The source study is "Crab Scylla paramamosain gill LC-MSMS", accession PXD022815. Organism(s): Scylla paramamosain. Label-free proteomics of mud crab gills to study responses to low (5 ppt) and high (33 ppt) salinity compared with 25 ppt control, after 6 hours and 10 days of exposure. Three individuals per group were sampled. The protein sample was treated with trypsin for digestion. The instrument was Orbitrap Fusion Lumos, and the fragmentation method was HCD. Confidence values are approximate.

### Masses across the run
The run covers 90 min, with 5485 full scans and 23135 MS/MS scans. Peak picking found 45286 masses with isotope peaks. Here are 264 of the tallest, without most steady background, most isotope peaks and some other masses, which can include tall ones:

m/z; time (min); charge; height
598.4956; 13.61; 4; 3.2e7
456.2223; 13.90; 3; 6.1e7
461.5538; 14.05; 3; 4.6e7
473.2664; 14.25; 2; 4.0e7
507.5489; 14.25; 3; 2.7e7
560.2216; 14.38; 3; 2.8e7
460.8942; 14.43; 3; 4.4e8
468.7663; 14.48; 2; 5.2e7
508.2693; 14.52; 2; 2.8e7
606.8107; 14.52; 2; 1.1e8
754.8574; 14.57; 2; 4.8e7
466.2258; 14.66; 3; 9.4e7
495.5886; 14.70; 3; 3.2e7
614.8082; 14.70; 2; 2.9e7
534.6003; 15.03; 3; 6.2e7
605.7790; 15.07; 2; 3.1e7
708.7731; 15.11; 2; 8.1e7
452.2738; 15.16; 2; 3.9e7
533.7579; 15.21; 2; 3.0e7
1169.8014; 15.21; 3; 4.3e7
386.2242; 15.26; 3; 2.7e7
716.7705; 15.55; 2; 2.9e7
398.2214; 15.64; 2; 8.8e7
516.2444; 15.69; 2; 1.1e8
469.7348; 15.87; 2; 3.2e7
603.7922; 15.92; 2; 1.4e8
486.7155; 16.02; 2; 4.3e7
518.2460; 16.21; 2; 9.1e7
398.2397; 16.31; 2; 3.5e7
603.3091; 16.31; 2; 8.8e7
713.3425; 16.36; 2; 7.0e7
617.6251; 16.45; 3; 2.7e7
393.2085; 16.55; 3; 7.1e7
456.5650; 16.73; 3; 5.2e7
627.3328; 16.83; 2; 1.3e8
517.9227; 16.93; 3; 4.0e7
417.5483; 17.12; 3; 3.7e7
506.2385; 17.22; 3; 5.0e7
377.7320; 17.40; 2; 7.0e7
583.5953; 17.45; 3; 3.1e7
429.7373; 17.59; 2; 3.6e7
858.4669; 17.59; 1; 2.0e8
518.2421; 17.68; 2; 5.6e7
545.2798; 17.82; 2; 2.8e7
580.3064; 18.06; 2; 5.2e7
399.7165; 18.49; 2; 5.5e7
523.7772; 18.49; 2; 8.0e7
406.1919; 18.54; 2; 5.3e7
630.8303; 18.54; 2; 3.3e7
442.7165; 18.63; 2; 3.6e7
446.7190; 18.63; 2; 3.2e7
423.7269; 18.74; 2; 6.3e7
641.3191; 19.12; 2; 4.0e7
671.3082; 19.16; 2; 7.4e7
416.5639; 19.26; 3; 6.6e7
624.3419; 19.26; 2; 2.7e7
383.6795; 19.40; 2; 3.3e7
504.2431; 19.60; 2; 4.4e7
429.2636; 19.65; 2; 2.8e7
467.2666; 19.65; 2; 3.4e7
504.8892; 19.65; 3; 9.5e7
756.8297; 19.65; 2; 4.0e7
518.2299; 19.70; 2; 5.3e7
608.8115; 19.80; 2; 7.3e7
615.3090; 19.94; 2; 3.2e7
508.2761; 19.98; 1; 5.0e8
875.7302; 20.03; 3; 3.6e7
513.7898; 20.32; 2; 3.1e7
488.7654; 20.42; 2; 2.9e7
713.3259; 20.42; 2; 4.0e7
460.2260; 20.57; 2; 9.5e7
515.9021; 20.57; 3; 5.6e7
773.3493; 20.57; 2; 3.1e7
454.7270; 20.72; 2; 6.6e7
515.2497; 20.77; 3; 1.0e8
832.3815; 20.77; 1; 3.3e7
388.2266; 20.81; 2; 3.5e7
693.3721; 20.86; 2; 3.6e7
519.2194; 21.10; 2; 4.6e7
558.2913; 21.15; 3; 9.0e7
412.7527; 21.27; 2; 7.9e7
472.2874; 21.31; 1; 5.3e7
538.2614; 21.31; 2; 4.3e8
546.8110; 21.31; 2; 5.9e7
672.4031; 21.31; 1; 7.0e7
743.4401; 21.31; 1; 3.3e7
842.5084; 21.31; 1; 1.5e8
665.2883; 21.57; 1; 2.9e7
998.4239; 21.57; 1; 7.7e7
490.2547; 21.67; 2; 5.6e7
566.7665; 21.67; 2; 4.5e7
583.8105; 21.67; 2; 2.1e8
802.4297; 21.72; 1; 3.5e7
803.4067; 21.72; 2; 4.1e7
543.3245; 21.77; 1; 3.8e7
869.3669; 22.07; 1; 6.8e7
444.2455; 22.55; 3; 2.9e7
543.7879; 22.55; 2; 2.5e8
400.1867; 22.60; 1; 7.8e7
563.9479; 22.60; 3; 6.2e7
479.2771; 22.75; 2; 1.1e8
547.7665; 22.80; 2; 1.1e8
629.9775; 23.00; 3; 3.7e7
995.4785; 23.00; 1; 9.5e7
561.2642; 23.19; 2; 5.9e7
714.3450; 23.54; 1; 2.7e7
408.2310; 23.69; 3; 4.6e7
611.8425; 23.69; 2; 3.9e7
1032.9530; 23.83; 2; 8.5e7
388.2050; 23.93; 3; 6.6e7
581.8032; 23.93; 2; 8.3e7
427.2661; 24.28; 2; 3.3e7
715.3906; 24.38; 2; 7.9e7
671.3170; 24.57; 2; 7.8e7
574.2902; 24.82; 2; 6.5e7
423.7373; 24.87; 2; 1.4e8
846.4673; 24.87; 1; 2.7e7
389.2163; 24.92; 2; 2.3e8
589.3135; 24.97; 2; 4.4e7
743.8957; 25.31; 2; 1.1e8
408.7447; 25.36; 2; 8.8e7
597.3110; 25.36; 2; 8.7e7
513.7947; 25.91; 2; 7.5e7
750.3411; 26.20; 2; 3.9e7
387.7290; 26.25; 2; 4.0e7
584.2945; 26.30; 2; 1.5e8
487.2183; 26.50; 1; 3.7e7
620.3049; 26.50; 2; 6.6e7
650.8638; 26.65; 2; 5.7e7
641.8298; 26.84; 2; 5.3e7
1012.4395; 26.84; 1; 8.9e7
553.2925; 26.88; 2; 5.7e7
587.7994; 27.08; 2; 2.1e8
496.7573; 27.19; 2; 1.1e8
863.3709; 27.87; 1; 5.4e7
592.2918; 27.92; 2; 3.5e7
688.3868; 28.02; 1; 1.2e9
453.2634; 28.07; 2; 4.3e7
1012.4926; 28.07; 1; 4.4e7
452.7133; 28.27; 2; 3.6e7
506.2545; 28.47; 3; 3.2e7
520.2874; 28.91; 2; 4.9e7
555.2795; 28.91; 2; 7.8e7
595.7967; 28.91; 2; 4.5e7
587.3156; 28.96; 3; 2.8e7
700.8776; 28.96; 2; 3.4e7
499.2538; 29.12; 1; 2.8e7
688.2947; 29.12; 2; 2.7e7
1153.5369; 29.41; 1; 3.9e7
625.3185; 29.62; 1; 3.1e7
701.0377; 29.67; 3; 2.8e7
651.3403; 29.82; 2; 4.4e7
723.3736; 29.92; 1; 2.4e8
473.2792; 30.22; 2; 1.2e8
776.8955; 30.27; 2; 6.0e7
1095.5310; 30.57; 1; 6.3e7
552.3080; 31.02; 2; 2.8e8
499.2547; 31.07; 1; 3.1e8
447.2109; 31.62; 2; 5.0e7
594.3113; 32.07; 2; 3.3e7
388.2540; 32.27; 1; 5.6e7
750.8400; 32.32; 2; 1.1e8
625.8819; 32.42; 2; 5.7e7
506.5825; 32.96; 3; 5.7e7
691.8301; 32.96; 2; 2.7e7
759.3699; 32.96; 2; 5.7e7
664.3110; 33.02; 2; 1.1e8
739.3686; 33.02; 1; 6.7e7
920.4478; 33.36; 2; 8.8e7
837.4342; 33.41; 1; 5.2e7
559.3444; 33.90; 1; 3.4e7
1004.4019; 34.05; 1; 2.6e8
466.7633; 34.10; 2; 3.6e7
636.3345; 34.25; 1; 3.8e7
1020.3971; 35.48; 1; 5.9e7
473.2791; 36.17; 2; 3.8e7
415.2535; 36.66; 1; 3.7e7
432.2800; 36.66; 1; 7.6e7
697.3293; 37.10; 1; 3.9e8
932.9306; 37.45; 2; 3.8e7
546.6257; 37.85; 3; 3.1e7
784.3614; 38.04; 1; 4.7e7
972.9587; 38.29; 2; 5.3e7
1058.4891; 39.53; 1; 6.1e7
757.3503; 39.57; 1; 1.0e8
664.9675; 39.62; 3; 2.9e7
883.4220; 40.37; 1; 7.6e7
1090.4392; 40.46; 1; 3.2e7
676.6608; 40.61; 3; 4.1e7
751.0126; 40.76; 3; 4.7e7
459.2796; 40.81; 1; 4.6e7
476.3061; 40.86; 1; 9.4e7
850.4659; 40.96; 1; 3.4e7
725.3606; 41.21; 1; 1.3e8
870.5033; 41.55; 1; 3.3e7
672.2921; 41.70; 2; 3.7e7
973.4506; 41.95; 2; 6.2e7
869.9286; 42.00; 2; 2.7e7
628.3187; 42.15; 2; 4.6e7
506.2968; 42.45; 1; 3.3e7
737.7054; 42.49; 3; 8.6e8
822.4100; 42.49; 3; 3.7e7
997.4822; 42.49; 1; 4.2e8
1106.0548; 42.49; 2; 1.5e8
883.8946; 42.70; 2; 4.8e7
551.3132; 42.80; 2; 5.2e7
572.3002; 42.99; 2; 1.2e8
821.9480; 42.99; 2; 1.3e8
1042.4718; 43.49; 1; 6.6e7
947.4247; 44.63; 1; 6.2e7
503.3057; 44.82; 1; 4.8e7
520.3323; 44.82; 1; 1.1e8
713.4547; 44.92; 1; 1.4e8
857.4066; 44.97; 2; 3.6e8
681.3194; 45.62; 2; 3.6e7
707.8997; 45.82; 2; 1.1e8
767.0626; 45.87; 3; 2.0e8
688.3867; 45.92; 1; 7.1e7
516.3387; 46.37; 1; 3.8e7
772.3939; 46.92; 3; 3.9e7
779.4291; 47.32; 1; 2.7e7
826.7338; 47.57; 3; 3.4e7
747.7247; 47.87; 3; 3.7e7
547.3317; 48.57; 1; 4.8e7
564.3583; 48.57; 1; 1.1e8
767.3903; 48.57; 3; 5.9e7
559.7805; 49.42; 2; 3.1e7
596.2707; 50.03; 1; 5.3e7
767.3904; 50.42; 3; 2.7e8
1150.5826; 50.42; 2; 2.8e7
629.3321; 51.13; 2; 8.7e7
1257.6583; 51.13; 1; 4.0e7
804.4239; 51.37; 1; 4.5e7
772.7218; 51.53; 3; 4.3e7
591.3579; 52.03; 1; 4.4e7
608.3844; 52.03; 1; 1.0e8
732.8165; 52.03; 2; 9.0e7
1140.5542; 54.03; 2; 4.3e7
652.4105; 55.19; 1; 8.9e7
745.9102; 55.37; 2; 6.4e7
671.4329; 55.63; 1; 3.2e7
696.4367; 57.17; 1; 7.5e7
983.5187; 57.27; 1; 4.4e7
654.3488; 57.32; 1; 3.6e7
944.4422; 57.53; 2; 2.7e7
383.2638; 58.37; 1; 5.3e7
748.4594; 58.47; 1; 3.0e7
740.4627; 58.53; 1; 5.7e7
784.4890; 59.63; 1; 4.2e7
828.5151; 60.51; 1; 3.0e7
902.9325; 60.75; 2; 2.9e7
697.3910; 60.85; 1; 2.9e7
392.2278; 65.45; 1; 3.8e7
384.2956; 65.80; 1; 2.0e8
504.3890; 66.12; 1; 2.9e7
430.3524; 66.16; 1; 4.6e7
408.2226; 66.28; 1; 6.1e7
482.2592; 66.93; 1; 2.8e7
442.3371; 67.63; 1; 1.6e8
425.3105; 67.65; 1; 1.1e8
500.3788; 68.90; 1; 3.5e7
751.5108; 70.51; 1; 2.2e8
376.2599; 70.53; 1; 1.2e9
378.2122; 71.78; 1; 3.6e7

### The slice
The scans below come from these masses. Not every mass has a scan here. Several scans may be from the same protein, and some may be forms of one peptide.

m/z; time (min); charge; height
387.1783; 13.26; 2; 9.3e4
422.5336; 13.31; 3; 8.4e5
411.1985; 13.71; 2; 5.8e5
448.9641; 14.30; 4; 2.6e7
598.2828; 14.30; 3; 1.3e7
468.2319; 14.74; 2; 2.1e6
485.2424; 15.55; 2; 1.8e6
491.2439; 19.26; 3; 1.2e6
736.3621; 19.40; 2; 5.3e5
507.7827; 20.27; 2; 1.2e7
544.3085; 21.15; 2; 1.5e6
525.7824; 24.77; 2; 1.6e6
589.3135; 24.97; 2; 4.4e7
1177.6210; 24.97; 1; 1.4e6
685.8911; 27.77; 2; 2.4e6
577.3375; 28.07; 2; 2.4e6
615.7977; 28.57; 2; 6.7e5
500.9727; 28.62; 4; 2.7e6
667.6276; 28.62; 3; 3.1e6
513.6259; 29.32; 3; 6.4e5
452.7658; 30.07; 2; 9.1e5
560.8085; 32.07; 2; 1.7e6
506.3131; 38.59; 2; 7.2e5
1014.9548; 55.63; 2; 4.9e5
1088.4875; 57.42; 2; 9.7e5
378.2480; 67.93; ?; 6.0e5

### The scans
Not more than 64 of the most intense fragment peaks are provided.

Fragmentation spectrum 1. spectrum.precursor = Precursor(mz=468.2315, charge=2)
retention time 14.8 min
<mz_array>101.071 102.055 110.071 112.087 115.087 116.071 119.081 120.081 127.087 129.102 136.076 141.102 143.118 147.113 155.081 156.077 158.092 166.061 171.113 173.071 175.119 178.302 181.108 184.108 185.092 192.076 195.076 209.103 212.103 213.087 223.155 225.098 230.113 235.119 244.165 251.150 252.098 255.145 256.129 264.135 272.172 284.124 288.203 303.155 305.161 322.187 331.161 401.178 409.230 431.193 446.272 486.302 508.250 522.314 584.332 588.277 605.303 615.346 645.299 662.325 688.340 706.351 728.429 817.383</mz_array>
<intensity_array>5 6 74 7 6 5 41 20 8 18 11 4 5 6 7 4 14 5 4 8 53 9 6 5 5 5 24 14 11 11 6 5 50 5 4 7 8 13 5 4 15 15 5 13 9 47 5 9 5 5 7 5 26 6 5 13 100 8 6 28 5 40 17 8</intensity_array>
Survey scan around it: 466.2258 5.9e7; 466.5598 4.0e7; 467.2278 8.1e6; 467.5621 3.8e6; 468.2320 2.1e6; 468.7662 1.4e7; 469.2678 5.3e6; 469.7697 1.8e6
Assigned peaks: y5 605.303 | y1 175.119 | b2 230.113 | y2 322.187 | y6 706.351 | y4 508.250 | Imm-F 120.081 | internal PGE 284.124 | y1-NH3 158.092 | y5-NH3 588.277 | y5^2+ 303.155 | b2-NH3 213.087 | b2-H2O 212.103 | y2-NH3 305.161 | internal PG-CO 127.087 | y7-NH3 817.383 | Imm-R-NH3 112.087 | internal PG 155.081 | Imm-E 102.055 | b3 331.161 | internal PGEF 431.193 | internal TPG 256.129 | y6-H2O 688.340 | Imm-Q 101.071
Sequence: TQTPGEFR
Est. probability: 0.99
Lower-ranked matches: none close

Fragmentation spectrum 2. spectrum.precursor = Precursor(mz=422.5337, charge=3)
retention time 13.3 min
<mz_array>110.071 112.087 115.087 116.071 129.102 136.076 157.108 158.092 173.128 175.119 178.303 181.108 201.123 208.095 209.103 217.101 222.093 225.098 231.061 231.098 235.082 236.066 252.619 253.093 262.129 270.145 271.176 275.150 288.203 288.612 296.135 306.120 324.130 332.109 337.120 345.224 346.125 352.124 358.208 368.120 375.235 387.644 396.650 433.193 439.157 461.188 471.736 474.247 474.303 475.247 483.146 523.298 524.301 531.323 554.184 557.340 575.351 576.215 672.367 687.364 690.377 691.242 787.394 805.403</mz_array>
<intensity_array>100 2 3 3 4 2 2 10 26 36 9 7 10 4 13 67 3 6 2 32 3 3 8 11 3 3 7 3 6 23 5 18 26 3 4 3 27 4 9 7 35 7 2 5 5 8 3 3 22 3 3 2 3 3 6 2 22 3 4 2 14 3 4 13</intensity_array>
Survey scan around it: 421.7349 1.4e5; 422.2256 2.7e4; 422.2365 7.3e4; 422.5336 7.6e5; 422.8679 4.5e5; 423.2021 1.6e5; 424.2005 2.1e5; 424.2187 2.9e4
Assigned peaks: Imm-H 110.071 | y1 175.119 | y3 375.235 | b4^2+ 231.098 | b6^2+ 346.125 | b3 324.130 | internal TV-CO 173.128 | b5^2+ 288.612 | y4 474.303 | y5 575.351 | b3-H2O 306.120 | y6 690.377 | y7 805.403 | b2 209.103 | internal DH 253.093 | internal TV 201.123 | y1-NH3 158.092 | y3-NH3 358.208 | b4 461.188 | y2-NH3 271.176 | internal DHD 368.120 | a2 181.108 | b7-H2O^2+ 387.644 | internal DH-CO 225.098 | y2 288.203 | a4 433.193 | a3 296.135 | internal ADHD 439.157 | b6-H2O^2+ 337.120 | y7-H2O 787.394 | y6-H2O 672.367 | b6 691.242 | internal DHDD 483.146 | y8^2+ 471.736 | b4-H2O^2+ 222.093 | b5 576.215 | internal DDT 332.109 | internal DD 231.061 | y1-H2O 157.108 | Imm-R-NH3 112.087 | y5-H2O 557.340 | b7^2+ 396.650
Sequence: HADHDDTVSIR
Est. probability: 0.99
Lower-ranked matches: none close

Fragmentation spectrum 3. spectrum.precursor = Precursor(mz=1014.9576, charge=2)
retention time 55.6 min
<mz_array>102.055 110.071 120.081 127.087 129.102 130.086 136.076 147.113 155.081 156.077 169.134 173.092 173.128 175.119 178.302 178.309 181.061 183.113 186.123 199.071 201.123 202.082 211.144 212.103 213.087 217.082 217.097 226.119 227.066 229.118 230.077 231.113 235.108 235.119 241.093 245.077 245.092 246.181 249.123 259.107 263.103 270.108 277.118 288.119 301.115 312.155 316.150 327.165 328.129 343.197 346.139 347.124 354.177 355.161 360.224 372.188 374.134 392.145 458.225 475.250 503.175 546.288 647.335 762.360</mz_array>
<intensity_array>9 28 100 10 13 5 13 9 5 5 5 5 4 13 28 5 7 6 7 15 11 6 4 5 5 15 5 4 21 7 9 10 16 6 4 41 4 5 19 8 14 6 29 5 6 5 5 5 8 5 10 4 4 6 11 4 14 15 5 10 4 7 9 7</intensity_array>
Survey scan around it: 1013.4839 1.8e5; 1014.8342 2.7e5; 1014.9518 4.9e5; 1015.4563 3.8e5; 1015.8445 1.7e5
Assigned peaks: Imm-F 120.081 | b2 245.077 | internal FE 277.118 | b2-H2O 227.066 | internal FE-CO 249.123 | internal DF-CO 235.108 | a2 217.082 | b3 392.145 | internal DF 263.103 | b3-H2O 374.134 | y1-H2O 129.102 | internal SL 201.123 | y3 360.224 | y4 475.250 | y1 147.113 | y6 647.335 | internal DN 230.077 | a1 102.055 | internal FE-H2O 259.107 | y7 762.360 | internal DL 229.118 | y5 546.288 | internal ADN 301.115 | internal DTA-H2O 270.108 | internal SL-H2O 183.113 | internal NS 202.082 | y2 246.181 | internal TA 173.092 | y3-NH3 343.197 | internal DTA 288.119 | internal TA-H2O 155.081 | y1-NH3 130.086 | y4-NH3 458.225 | internal SLD 316.150 | b4-H2O 503.175 | internal SL-CO 173.128 | internal LGNS 372.188
Sequence: EDFEFDLGNSLDTADNVK
Est. probability: 0.99
Lower-ranked matches: none close

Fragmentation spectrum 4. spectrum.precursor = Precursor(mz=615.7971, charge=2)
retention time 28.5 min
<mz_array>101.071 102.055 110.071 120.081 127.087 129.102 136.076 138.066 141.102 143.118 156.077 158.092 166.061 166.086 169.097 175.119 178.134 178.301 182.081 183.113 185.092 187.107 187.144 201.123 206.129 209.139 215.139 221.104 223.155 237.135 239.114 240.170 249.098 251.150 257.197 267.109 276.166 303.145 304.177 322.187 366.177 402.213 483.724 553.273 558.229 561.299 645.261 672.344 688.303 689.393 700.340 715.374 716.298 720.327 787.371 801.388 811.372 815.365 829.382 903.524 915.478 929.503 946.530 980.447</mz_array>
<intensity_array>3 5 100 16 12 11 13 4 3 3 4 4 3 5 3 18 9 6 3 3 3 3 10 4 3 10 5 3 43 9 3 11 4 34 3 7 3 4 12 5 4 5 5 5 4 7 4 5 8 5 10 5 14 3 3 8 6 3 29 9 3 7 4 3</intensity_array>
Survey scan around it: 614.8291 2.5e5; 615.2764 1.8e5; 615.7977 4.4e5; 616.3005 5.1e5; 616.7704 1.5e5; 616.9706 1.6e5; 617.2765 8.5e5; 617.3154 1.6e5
Assigned peaks: Imm-H 110.071 | a2 223.155 | b2 251.150 | b8 829.382 | Imm-F 120.081 | b3-H2O 304.177 | b7 700.340 | internal HV-CO 209.139 | internal HV 237.135 | a8 801.388 | internal EH 267.109 | b8-H2O 811.372 | y3 402.213 | a7 672.344 | y1 166.086 | b9^2+ 483.724 | Imm-E 102.055 | b3 322.187 | b6 553.273 | internal EHV 366.177 | internal EH-H2O 249.098 | y9 980.447 | internal EH-CO 239.114
Sequence: HLASSGFEHVF
Est. probability: 0.99
Lower-ranked matches: none close

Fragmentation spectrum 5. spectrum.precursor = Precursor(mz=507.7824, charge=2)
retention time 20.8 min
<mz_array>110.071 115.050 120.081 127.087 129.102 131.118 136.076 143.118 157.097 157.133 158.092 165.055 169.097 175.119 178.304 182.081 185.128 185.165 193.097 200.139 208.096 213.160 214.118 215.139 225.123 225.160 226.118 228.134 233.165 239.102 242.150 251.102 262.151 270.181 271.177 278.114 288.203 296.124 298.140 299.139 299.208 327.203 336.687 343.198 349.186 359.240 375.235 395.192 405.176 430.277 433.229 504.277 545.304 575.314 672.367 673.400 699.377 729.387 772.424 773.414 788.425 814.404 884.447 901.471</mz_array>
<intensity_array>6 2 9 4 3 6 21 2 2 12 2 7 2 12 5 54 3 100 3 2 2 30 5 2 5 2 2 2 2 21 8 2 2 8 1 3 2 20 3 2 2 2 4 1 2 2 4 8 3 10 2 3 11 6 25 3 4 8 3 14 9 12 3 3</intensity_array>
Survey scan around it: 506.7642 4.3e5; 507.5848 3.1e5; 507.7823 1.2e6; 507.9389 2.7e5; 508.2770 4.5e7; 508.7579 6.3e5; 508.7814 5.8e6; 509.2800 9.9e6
Assigned peaks: y6 672.367 | y7 773.414 | y1 175.119 | b2 242.150 | y5 575.314 | b2-NH3 225.123 | y6^2+ 336.687 | y3 375.235 | y4 504.277 | y8-NH3 884.447 | y8 901.471 | y1-NH3 158.092 | y2 262.151 | b3 343.198
Sequence: LQTPAELSR
Est. probability: 0.99
Lower-ranked matches: none close

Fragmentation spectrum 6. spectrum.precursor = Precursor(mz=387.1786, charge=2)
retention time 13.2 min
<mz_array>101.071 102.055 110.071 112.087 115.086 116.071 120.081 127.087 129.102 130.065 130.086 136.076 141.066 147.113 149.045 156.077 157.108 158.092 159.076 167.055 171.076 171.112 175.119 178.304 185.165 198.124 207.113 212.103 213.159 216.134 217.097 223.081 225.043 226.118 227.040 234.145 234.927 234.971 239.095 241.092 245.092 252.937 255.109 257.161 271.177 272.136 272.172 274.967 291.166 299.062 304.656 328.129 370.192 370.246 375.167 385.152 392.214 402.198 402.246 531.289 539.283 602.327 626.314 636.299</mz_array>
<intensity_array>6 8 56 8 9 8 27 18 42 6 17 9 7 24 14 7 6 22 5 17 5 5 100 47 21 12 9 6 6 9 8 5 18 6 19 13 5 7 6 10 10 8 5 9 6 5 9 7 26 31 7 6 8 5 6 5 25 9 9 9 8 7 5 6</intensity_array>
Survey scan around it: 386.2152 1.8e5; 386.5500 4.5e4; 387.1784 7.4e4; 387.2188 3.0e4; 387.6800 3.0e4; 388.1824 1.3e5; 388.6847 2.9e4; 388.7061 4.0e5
Assigned peaks: y1-H2O 129.102 | Imm-F 120.081 | y3 291.166 | y4 392.214 | y1 147.113 | y1-NH3 130.086 | y2 234.145 | y2-H2O 216.134 | y5 539.283 | y6-H2O^2+ 304.656 | y6 626.314 | b2-CH4SO 171.076
Sequence: M(ox)SFTGSK
Est. probability: 0.99
Lower-ranked matches: none close

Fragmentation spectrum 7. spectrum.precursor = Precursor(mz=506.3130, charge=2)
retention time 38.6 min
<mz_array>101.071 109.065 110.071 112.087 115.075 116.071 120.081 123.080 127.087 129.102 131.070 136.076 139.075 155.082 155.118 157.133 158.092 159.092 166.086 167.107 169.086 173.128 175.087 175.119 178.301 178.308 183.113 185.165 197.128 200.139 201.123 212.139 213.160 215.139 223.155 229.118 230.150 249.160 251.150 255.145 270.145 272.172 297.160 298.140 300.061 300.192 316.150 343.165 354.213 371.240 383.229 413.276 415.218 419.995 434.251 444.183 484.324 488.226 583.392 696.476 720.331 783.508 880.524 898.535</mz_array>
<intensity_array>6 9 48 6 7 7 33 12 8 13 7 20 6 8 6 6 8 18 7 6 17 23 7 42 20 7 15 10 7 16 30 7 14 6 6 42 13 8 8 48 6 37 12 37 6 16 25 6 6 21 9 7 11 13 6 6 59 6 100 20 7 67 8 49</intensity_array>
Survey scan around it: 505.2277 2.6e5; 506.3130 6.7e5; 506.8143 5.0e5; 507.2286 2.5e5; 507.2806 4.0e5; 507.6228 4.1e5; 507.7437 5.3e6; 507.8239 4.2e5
Assigned peaks: y5 583.392 | y7 783.508 | y4 484.324 | y8 898.535 | y2-NH3 255.145 | b2 229.118 | y1 175.119 | b3-H2O 298.140 | y2 272.172 | a2 201.123 | b3 316.150 | y3 371.240 | y6 696.476 | internal SIV 300.192 | internal IV 213.160 | internal DSIV 415.218 | internal IV-CO 185.165 | y1-NH3 158.092 | y8-H2O 880.524 | internal SIVL 413.276 | internal VP 197.128 | y3-NH3 354.213 | Imm-R-NH3 112.087
Sequence: IDSIVLVPR
Est. probability: 0.99
Lower-ranked matches: none close

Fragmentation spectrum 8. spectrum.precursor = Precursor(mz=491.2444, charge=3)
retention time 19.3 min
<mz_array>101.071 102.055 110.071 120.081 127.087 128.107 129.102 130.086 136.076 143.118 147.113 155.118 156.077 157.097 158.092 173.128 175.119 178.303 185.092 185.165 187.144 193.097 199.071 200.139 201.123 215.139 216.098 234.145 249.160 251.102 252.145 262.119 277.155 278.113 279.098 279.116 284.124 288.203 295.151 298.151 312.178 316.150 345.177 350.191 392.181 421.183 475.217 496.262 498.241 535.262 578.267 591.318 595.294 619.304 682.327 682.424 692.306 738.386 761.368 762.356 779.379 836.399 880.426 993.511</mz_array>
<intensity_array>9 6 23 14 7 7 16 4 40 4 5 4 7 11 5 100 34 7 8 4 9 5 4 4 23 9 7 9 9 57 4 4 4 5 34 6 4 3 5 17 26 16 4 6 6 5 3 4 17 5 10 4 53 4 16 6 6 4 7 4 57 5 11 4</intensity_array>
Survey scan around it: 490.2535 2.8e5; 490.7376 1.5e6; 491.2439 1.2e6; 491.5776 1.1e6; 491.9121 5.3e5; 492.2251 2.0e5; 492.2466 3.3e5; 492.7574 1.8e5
Assigned peaks: a2 173.128 | internal DY-CO 251.102 | y7 779.379 | y5 595.294 | Imm-Y 136.076 | y1 175.119 | internal DY 279.098 | y2 312.178 | b2 201.123 | Imm-H 110.071 | y4 498.241 | y5^2+ 298.151 | b3 316.150 | y6 682.327 | y8 880.426 | internal PS-CO 157.097 | y5-NH3 578.267 | internal YL-CO 249.160 | internal LT-CO 187.144 | internal LT 215.139 | internal PS 185.092 | y7-H2O 761.368 | internal DYL 392.181 | Imm-E 102.055 | y1-NH3 158.092 | internal PGEH 421.183 | y2-NH3 295.151 | internal YL 277.155 | internal PGE 284.124 | y9 993.511 | y7-NH3 762.356
Sequence: TVDYLTPSPGEHR
Est. probability: 0.99
Lower-ranked matches: none close

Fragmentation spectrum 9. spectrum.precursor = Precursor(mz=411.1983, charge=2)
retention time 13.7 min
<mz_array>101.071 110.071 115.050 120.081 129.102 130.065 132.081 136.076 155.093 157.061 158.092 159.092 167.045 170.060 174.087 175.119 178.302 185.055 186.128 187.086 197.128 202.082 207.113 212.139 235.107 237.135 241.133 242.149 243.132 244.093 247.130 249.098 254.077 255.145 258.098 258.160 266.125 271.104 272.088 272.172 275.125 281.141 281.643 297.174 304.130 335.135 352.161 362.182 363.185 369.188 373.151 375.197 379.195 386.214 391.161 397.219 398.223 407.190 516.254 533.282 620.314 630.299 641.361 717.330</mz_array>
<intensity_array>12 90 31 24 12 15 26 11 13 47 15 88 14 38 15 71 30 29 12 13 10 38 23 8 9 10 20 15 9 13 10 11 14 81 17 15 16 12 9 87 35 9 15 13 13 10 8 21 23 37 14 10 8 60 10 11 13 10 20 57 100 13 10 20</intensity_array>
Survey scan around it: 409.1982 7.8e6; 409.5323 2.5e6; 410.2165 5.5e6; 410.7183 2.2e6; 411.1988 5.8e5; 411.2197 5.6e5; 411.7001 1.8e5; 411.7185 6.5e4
Assigned peaks: y5 620.314 | y2 272.172 | y2-NH3 255.145 | y1 175.119 | y3 386.214 | y4 533.282 | b2 202.082 | y3-NH3 369.188 | b2-NH3 185.055 | Imm-F 120.081 | internal SF-CO 207.113 | y6-NH3 717.330 | y4-NH3 516.254 | a2 174.087 | y1-NH3 158.092 | b3-H2O 271.104 | b3-NH3 272.088 | internal SF 235.107
Sequence: SNSFNPR
Est. probability: 0.99
Lower-ranked matches: none close

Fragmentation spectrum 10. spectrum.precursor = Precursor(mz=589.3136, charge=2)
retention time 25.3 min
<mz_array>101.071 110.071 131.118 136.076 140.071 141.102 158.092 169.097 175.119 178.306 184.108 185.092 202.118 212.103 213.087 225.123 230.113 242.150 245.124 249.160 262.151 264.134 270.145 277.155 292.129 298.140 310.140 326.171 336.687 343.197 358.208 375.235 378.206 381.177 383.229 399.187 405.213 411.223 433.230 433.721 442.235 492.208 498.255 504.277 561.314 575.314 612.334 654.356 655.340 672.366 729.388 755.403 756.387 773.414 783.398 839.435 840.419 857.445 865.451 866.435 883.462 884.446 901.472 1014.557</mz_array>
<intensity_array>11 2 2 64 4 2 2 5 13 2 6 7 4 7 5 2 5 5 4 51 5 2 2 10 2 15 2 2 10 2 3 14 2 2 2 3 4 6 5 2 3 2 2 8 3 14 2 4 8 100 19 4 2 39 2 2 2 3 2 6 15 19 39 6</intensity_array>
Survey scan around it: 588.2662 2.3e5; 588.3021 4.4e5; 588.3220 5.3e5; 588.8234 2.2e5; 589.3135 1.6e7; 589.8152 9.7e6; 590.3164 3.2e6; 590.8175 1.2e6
Against scan 5, this peptide measures about 163.06 Da heavier. The peaks in common include scan 5's y2, y3, y4, y5, y6, y6^2+, y7 and y8. Moved by the same mass: that scan's b2 to 405.213 (b3 here).
Assigned peaks: y6 672.366 | Imm-Y 136.076 | a2 249.160 | y8 901.472 | y7 773.414 | y8-NH3 884.446 | y8-H2O 883.462 | internal PAE 298.140 | y3 375.235 | y5 575.314 | y1 175.119 | Imm-Q 101.071 | y6^2+ 336.687 | b2 277.155 | y4 504.277 | y6-NH3 655.340 | internal QT-H2O 212.103 | internal PAEL 411.223 | y9 1014.557 | internal LQ 242.150 | y2 262.151 | internal QT 230.113 | internal PA 169.097 | internal QT-CO 202.118 | b3 405.213 | y2-NH3 245.124 | y6-H2O 654.356 | y7-H2O 755.403 | y8-H2O^2+ 442.235 | y3-NH3 358.208 | internal TPAE 399.187 | internal TPA 270.145 | internal PA-CO 141.102 | y1-NH3 158.092 | internal LQT 343.197 | internal PAELS 498.255 | y7-H2O^2+ 378.206 | y7-NH3 756.387
Sequence: YLQTPAELSR
Est. probability: 0.99
Lower-ranked matches: none close

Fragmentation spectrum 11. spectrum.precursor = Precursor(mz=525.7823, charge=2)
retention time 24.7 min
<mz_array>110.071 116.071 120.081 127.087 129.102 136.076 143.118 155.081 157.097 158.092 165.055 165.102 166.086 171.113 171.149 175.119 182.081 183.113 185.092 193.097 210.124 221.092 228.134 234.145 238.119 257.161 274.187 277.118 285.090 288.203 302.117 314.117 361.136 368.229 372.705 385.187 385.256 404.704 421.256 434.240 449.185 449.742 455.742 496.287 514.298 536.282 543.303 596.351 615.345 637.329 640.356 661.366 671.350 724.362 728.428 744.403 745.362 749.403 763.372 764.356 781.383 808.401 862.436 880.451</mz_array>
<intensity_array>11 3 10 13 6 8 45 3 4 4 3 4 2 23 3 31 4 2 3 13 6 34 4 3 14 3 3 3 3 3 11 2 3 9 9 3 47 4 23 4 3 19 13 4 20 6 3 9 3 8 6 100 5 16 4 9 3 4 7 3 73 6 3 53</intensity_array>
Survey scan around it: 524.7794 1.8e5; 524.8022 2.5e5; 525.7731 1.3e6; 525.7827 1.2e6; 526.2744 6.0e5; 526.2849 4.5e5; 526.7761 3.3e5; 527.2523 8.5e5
Assigned peaks: y7 781.383 | y8 880.451 | a2 143.118 | y1 175.119 | y3 421.256 | b2 171.113 | y6 724.362 | Imm-F 120.081 | y5 637.329 | y7-H2O 763.372 | y4 536.282 | internal VG-CO 129.102 | internal VG 157.097 | y1-NH3 158.092 | y2-NH3 257.161 | y8-H2O 862.436 | y2 274.187 | y7-NH3 764.356 | internal GSTD 361.136
Sequence: AVVGSTDFVR
Est. probability: 0.99
Lower-ranked matches: none close

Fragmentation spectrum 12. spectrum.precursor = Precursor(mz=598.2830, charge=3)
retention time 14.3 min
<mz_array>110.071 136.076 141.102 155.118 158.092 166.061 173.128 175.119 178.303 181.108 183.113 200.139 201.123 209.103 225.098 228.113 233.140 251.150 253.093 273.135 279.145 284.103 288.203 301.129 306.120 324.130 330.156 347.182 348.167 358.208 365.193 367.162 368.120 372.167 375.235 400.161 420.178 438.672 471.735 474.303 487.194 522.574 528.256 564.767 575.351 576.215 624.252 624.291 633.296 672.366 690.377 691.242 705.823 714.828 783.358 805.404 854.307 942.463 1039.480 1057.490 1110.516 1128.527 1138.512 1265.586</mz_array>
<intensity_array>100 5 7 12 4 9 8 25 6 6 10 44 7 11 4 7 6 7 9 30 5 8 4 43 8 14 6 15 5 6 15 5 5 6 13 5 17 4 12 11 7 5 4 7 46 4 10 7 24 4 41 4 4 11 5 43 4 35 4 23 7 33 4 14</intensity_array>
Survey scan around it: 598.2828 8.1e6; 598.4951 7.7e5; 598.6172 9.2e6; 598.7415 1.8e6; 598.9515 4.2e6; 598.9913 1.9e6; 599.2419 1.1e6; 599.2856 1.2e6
Compared with scan 2, the neutral mass is about 527.25 Da heavier. Recurring here: that scan's y1, y2, y3, y4, y5, y6, y7 and y8^2+.
Assigned peaks: Imm-H 110.071 | y5 575.351 | a2 200.139 | y7 805.404 | internal HY 301.129 | y6 690.377 | y8 942.463 | y10 1128.527 | internal HY-CO 273.135 | y1 175.119 | y11^2+ 633.296 | y9 1057.490 | b3-H2O 347.182 | b3 365.193 | internal HAD 324.130 | y11 1265.586 | y3 375.235 | y8^2+ 471.735 | internal HA 209.103 | y4 474.303 | y12^2+ 714.828 | internal TV-H2O 183.113 | internal DH 253.093 | internal TV-CO 173.128 | y11-H2O^2+ 624.291 | internal IH 251.150 | internal TV 201.123 | internal YHAD 487.194 | y10^2+ 564.767 | y10-H2O 1110.516 | y3-NH3 358.208 | internal YHA 372.167 | internal HA-CO 181.108 | Imm-Y 136.076 | y13^2+ 783.358 | internal DHD 368.120 | b3-NH3 348.167 | y13^3+ 522.574 | y2 288.203 | y1-NH3 158.092 | internal DH-CO 225.098 | y9-H2O 1039.480 | y6-H2O 672.366 | y12-H2O^2+ 705.823 | b4 528.256
Sequence: NIHYHADHDDTVSIR
Est. probability: 0.99
Lower-ranked matches: none close

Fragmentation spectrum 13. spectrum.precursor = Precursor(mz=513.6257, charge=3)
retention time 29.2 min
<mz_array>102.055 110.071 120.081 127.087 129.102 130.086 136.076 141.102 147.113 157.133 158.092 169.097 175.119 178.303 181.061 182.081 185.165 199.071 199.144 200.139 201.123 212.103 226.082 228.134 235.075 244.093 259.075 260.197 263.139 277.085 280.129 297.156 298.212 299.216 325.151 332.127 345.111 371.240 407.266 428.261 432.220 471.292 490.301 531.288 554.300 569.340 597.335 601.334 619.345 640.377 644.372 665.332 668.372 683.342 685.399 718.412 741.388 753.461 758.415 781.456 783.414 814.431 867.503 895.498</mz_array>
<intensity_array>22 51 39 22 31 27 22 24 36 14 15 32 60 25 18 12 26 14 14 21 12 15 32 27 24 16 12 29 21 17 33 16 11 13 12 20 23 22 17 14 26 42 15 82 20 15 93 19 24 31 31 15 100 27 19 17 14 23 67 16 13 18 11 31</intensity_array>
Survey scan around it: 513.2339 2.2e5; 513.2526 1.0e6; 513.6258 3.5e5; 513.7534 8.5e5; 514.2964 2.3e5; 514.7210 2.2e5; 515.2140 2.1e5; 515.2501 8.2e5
Assigned peaks: b6 668.372 | b5 597.335 | y4 531.288 | y6 758.415 | y1 175.119 | y5 644.372 | b8 895.498 | a6 640.377 | y3 432.220 | a7 753.461 | b3 371.240 | b2-NH3^2+ 127.087 | Imm-E 102.055 | b7 781.456 | a5 569.340 | y1-NH3 158.092 | y6-NH3 741.388 | a8 867.503
Sequence: RLTPEAINIVQER
Est. probability: 0.99
Lower-ranked matches: none close

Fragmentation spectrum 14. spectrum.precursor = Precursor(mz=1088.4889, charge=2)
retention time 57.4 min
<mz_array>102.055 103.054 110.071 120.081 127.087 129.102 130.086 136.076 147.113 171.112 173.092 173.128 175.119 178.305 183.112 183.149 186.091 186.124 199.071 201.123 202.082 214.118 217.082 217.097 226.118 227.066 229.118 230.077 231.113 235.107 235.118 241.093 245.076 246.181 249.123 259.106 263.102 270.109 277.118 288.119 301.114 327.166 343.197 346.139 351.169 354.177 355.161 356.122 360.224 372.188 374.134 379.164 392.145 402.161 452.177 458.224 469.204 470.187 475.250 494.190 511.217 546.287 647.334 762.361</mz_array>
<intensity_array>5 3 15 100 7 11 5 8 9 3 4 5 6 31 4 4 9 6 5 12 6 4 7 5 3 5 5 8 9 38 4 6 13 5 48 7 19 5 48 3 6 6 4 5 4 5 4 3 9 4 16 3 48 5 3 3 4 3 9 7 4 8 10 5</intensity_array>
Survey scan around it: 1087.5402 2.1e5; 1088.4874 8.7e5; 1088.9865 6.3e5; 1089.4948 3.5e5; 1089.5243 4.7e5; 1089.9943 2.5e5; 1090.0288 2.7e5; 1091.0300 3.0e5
Against scan 3, this peptide measures about 147.06 Da heavier. Recurring here: scan 3's y1, y2, y3, y4, y5, y6 and y7. Moved by the same mass: that scan's b2 to 392.145 (b3 here).
Assigned peaks: Imm-F 120.081 | b2 277.118 | a2 249.123 | b3 392.145 | internal DF-CO 235.107 | internal DF 263.102 | b3-H2O 374.134 | internal ED 245.076 | internal SL 201.123 | y1-H2O 129.102 | y6 647.334 | y3 360.224 | y4 475.250 | y1 147.113 | internal DN 230.077 | y5 546.287 | internal DT 217.082 | b2-H2O 259.106 | internal NV-CO 186.124 | internal ADN 301.114 | internal NS 202.082 | Imm-E 102.055 | internal DT-H2O 199.071 | internal ED-H2O 227.066 | internal SL-CO 173.128 | y1-NH3 130.086 | y7 762.361 | internal DTA-H2O 270.109 | internal TADN 402.161 | internal DL 229.118 | y2 246.181 | internal TA 173.092 | internal SL-H2O 183.112 | internal LGNS 372.188 | internal NV 214.118 | y3-NH3 343.197 | y4-NH3 458.224 | internal DTA 288.119 | internal LG 171.112
Sequence: FEDFEFDLGNSLDTADNVK
Est. probability: 0.99
Lower-ranked matches: none close

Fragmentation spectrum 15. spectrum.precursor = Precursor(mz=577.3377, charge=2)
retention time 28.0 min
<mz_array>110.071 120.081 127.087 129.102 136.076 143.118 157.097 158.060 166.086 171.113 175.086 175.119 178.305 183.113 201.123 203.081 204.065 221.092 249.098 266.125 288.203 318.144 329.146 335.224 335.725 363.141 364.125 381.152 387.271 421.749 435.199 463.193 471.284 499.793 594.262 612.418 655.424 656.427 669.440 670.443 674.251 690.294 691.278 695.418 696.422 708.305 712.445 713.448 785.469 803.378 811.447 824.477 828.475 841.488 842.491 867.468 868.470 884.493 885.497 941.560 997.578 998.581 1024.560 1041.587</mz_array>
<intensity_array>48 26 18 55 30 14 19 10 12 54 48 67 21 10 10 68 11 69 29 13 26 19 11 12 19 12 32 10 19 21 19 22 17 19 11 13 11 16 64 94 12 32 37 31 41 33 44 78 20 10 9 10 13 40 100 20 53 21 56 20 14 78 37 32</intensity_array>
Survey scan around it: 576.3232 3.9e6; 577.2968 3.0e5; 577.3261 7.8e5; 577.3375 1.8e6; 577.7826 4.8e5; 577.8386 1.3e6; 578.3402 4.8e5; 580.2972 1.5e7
Assigned peaks: y1 175.119 | y6 669.440 | a1 129.102 | y8 841.488 | y2 288.203 | b1 157.097 | y3 387.271 | y10 997.578 | y5 612.418 | y6^2+ 335.224
Sequence: (carb)-IGVGDGPKVIR
Est. probability: 0.45
Lower-ranked matches: IGVGDGPK(carb)VIR (confidence 0.40)

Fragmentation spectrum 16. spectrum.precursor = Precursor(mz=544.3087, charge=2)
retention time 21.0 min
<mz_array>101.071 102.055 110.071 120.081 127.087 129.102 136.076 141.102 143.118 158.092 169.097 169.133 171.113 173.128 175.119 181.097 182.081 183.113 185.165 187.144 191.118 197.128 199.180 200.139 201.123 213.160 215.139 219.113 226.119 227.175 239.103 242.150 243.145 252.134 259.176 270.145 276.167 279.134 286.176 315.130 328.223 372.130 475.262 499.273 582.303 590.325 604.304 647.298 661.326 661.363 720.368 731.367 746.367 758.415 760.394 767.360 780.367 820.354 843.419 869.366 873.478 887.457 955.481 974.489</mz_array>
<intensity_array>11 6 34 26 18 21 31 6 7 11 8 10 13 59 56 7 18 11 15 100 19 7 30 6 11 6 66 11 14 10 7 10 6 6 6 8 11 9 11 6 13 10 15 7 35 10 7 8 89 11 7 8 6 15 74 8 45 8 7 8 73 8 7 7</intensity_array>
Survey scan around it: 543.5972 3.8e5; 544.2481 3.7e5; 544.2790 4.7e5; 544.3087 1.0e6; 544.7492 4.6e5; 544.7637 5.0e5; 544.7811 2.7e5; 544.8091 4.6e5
Assigned peaks: a2 187.144 | y6 661.326 | y7 760.394 | y8 873.478 | b2 215.139 | y1 175.119 | internal LL-CO 199.180 | y4 475.262 | internal LV-CO 185.165 | b3 328.223 | Imm-Q 101.071 | y1-NH3 158.092 | y2 276.167 | internal LL 227.175 | b2-H2O 197.128 | y5 604.304 | internal GEQ 315.130 | internal LV 213.160 | Imm-E 102.055
Sequence: TLLVGEQATR
Est. probability: 0.99
Lower-ranked matches: none close

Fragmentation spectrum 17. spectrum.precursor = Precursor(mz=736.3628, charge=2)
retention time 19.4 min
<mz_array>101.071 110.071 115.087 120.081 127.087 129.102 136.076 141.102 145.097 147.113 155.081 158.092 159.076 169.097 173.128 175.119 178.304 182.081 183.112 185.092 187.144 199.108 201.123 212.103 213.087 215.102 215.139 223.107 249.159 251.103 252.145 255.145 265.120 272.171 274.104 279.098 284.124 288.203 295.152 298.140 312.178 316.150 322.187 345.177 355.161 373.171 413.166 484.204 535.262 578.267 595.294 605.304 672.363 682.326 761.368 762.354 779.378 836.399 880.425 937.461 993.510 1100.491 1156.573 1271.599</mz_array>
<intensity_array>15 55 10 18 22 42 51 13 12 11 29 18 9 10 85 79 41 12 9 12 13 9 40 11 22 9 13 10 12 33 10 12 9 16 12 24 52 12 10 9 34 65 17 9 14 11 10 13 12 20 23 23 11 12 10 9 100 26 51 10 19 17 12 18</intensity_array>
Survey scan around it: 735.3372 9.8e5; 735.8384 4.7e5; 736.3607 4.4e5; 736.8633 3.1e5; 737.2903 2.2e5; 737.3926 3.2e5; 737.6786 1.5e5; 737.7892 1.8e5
The same neutral mass as scan 8, in a different charge state and at about the same time. The peaks in common include that scan's b3, y1, y2, y5, y6, y7, y8 and y9.
Assigned peaks: y7 779.378 | a2 173.128 | y1 175.119 | b3 316.150 | Imm-H 110.071 | internal PGE 284.124 | Imm-Y 136.076 | y8 880.425 | b2 201.123 | y2 312.178 | internal DY-CO 251.103 | internal PG 155.081 | internal DY 279.098 | y5 595.294 | internal PG-CO 127.087 | y5-NH3 578.267 | y9 993.510 | y11 1271.599 | y1-NH3 158.092 | internal LT-CO 187.144 | internal LT 215.139 | internal PS 185.092 | y6 682.326 | y10 1156.573 | y2-NH3 295.152 | y7-H2O 761.368 | internal TP 199.108 | b3-H2O 298.140 | y7-NH3 762.354 | internal VD 215.102 | b2-H2O 183.112
Sequence: TVDYLTPSPGEHR
Est. probability: 0.99
Lower-ranked matches: none close

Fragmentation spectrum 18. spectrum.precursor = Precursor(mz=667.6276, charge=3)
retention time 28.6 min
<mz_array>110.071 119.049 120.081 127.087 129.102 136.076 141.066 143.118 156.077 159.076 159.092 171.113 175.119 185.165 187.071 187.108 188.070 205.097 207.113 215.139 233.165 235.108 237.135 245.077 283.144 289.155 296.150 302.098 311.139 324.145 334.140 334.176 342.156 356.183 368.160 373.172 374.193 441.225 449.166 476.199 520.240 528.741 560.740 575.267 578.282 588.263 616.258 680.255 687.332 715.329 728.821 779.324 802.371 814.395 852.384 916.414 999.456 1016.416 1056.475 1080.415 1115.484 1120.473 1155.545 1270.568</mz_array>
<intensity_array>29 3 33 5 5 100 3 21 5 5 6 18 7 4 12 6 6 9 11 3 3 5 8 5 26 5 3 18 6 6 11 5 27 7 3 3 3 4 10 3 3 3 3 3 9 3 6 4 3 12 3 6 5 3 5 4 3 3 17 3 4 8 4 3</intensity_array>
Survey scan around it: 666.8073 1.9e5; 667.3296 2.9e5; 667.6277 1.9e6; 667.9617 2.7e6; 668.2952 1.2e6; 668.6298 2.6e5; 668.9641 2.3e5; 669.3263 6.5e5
Assigned peaks: Imm-Y 136.076 | Imm-F 120.081 | Imm-H 110.071 | y2 342.156 | internal YF-CO 283.144 | a2 143.118 | b2 171.113 | internal GED 302.098 | y9-CH4SO 1056.475 | internal GE 187.071 | internal FGE 334.140 | internal AY-CO 207.113 | internal FGED 449.166 | y1 205.097 | y4 578.282 | y9 1120.473 | internal HV 237.135 | y2-H2O 324.145 | internal YF 311.139 | Imm-W 159.092 | internal AY 235.108 | b3 334.176 | internal GE-CO 159.076 | y6 802.371 | internal ED 245.077 | y3 441.225 | y7 916.414 | y10-CH4SO 1155.545 | internal HHV 374.193 | y9^2+ 560.740 | y9-CH4SO^2+ 528.741 | y8-CH4SO 999.456 | internal YFG 368.160 | internal NSHH 476.199 | y11-CH4SO 1270.568
Sequence: VAYFGEDVGM(ox)NSHHVHW
Est. probability: 0.99
Lower-ranked matches: none close

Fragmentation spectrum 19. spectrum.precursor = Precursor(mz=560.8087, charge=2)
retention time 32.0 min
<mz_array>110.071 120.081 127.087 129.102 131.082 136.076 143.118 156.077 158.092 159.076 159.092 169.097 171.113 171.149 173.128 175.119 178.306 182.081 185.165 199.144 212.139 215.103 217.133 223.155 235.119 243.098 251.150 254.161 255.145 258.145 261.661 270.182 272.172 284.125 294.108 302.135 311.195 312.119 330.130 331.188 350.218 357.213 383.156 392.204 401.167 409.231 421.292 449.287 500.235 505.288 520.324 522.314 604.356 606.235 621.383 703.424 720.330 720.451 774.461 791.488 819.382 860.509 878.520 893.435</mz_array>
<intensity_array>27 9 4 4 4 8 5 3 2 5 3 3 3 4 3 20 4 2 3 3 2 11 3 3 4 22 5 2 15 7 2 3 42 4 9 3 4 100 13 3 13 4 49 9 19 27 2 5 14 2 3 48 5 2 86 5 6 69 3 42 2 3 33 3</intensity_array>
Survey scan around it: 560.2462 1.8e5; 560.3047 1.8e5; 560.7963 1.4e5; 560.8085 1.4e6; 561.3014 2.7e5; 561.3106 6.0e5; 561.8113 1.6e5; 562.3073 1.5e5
Assigned peaks: b3-H2O 312.119 | y5 621.383 | y6 720.451 | b4-H2O 383.156 | y4 522.314 | y2 272.172 | y7 791.488 | y8 878.520 | y3 409.231 | Imm-H 110.071 | b2 243.098 | y1 175.119 | b4 401.167 | y2-NH3 255.145 | b5 500.235 | b3 330.130 | internal VIH 350.218 | a2 215.103 | y3-NH3 392.204 | internal VSA 258.145 | y5-NH3 604.356 | internal VVIH 449.287 | internal AV-CO 143.118 | y6-NH3 703.424 | internal SA 159.076 | internal IH 251.150 | internal VSAV 357.213 | internal VV-CO 171.149 | internal HP 235.119 | internal SA-CO 131.082 | y5^2+ 311.195 | internal AV 171.113 | internal AVV 270.182 | y7-NH3 774.461 | internal VV 199.144 | internal IH-CO 223.155 | y8-H2O 860.509 | a3 302.135 | y1-NH3 158.092 | y4-NH3 505.288 | y2-H2O 254.161
Sequence: (fo)-DVSAVVIHPR
Est. probability: 0.90
Lower-ranked matches: none close

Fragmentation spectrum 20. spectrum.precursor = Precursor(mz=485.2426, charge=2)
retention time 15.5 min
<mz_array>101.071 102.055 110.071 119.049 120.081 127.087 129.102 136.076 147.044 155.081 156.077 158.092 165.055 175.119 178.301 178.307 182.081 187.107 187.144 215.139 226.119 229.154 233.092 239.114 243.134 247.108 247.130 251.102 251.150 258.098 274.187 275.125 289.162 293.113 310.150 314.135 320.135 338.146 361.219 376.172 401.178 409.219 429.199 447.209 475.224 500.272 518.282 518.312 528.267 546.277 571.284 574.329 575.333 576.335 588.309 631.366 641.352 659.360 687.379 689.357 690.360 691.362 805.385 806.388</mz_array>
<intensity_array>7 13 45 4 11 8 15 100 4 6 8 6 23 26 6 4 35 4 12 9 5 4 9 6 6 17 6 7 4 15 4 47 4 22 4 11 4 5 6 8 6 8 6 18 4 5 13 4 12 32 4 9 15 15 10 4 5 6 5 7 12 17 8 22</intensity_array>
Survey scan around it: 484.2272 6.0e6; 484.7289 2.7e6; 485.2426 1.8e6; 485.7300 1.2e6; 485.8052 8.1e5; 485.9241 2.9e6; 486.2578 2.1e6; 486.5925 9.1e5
Assigned peaks: Imm-Y 136.076 | b2 275.125 | Imm-H 110.071 | y1 182.081 | b5 546.277 | y2-H2O 293.113 | b4 447.209 | a5 518.282 | Imm-E 102.055 | b5-H2O 528.267 | internal LE-CO 215.139 | internal HTAV 409.219 | b3 376.172 | b4-H2O 429.199 | internal HT 239.114 | b6 659.360 | a2 247.130 | internal LE 243.134 | b6-H2O 641.352 | a6 631.366 | internal HTA 310.150
Sequence: HHTAVLEY
Est. probability: 0.99
Lower-ranked matches: none close

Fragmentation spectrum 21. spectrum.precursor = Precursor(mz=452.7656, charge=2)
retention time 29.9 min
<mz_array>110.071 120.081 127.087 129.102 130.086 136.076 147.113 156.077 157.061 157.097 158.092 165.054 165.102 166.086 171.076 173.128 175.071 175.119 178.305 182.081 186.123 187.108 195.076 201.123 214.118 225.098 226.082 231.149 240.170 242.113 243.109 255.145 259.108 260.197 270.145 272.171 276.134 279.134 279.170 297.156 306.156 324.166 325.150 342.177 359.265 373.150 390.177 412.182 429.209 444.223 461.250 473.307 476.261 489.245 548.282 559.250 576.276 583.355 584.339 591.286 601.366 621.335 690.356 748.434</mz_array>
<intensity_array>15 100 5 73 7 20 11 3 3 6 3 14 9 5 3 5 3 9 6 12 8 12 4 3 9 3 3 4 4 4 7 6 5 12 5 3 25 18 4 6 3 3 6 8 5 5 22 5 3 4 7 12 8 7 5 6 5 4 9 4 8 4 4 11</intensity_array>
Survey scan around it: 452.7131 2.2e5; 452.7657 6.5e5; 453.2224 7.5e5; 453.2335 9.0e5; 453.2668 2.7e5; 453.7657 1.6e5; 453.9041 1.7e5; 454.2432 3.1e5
Assigned peaks: Imm-F 120.081 | a2 129.102 | internal FQ 276.134 | internal FQN 390.177 | y2 260.197 | y4 473.307 | y1 147.113 | y6 748.434 | y5-NH3 584.339 | internal NV 214.118 | y5 601.366 | internal QNV 342.177 | internal NV-CO 186.123 | internal QN 243.109 | y1-NH3 130.086 | internal VFQN 489.245 | b2 157.097 | y3 359.265
Sequence: GVFQNVLK
Est. probability: 0.99
Lower-ranked matches: none close

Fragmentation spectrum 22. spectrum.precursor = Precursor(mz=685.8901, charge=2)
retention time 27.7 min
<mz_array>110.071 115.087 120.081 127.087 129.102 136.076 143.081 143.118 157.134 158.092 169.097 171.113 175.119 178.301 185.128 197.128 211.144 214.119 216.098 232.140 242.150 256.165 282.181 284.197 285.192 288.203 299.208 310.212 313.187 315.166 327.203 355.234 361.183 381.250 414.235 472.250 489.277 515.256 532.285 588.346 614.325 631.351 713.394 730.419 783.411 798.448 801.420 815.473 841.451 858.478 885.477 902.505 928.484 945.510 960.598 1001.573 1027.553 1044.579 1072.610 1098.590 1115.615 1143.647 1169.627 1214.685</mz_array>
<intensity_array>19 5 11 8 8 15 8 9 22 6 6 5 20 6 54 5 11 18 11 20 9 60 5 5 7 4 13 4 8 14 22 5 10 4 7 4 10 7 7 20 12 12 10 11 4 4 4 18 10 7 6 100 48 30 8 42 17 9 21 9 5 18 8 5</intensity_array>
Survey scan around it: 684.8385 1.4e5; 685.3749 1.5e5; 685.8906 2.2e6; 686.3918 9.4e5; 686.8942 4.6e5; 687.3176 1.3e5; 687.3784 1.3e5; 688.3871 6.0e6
Assigned peaks: b3 256.165 | b2 185.128 | y8-NH3 928.484 | y8 945.510 | a2 157.134 | b4 327.203 | y1 175.119 | y2 232.140 | internal AAA 214.119 | y9-NH3 1027.553 | internal VSQ 315.166 | a4 299.208 | y5 631.351 | y5-NH3 614.325 | internal SQ 216.098 | y6 730.419 | y3 361.183 | y6-NH3 713.394 | y7-NH3 841.451 | y10-NH3 1098.590 | y9 1044.579 | internal AV-CO 143.118 | internal AAV 242.150 | internal AA 143.081 | y11-NH3 1169.627 | internal AAAV 313.187 | internal VSQV 414.235 | y7 858.478 | y4 532.285 | y4-NH3 515.256 | y1-NH3 158.092 | internal AV 171.113 | internal AA-CO 115.087 | y10 1115.615
Sequence: LAAAVSQVVK(carb)EGR
Est. probability: 0.90
Lower-ranked matches: none close

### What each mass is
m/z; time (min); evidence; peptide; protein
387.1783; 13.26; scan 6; M(ox)SFTGSK; Tyrosinase copper-binding domain-containing protein (A0AAW0UCQ1)
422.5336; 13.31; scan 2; HADHDDTVSIR; Tyrosinase copper-binding domain-containing protein (A0AAW0UCQ1)
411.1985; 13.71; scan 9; SNSFNPR; Tyrosinase copper-binding domain-containing protein (A0AAW0UCQ1)
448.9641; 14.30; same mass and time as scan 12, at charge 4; NIHYHADHDDTVSIR; Tyrosinase copper-binding domain-containing protein (A0AAW0UCQ1)
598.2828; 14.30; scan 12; NIHYHADHDDTVSIR; Tyrosinase copper-binding domain-containing protein (A0AAW0UCQ1)
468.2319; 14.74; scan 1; TQTPGEFR; Tyrosinase copper-binding domain-containing protein (A0AAW0UCQ1)
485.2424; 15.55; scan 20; HHTAVLEY; Protein kinase domain-containing protein (A0AAW0TAL7)
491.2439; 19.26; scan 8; TVDYLTPSPGEHR; Calponin-homology (CH) domain-containing protein (A0AAW0TUK1)
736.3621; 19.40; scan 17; TVDYLTPSPGEHR; Calponin-homology (CH) domain-containing protein (A0AAW0TUK1)
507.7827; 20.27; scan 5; LQTPAELSR; Serine proteinase-like protein (D6N3A2)
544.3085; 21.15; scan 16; TLLVGEQATR; N(4)-(beta-N-acetylglucosaminyl)-L-asparaginase (A0AAW0TFI1)
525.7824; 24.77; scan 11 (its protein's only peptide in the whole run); AVVGSTDFVR; Septin (V9I2Z6) (rests on one peptide)
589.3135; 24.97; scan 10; YLQTPAELSR; Serine proteinase-like protein (D6N3A2)
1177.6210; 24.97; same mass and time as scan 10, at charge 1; YLQTPAELSR; Serine proteinase-like protein (D6N3A2)
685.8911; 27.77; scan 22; LAAAVSQVVK(carb)EGR; Protein kinase domain-containing protein (A0AAW0TAL7)
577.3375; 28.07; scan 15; (carb)-IGVGDGPKVIR (site uncertain); Protein kinase domain-containing protein (A0AAW0TAL7)
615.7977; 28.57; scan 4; HLASSGFEHVF; EndoU domain-containing protein (A0AAW0T6K4)
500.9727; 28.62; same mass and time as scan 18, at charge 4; VAYFGEDVGM(ox)NSHHVHW; Tyrosinase copper-binding domain-containing protein (A0AAW0UCQ1)
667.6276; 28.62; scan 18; VAYFGEDVGM(ox)NSHHVHW; Tyrosinase copper-binding domain-containing protein (A0AAW0UCQ1)
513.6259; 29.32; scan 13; RLTPEAINIVQER; Eukaryotic translation initiation factor 3 subunit H (A0AAW0US50)
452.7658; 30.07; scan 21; GVFQNVLK; Serine proteinase-like protein (D6N3A2)
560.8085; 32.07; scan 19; (fo)-DVSAVVIHPR; Serine proteinase-like protein (D6N3A2)
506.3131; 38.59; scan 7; IDSIVLVPR; Laminin subunit beta-1 (A0AAW0UY27)
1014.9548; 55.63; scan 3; EDFEFDLGNSLDTADNVK; Tyrosinase copper-binding domain-containing protein (A0AAW0UCQ1)
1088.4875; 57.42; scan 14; FEDFEFDLGNSLDTADNVK; Tyrosinase copper-binding domain-containing protein (A0AAW0UCQ1)
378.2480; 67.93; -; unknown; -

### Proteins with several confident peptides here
- Scans 1, 2, 3, 6, 9, 12, 14 and 18: 8 peptides of Tyrosinase copper-binding domain-containing protein (O3P69_004987, A0AAW0UCQ1). These scans cover residues 50-56, 176-190, 197-213, 438-456 and 475-489 of its 664 residues.
- Scans 5, 10, 19 and 21: 4 peptides of Serine proteinase-like protein (O3P69_010878, D6N3A2). These scans cover residues 185-194, 208-217 and 251-258 of its 369 residues.
- Scans 15, 20 and 22: 3 peptides of Protein kinase domain-containing protein (O3P69_016021, A0AAW0TAL7). These scans cover residues 47-57, 98-105 and 109-121 of its 619 residues.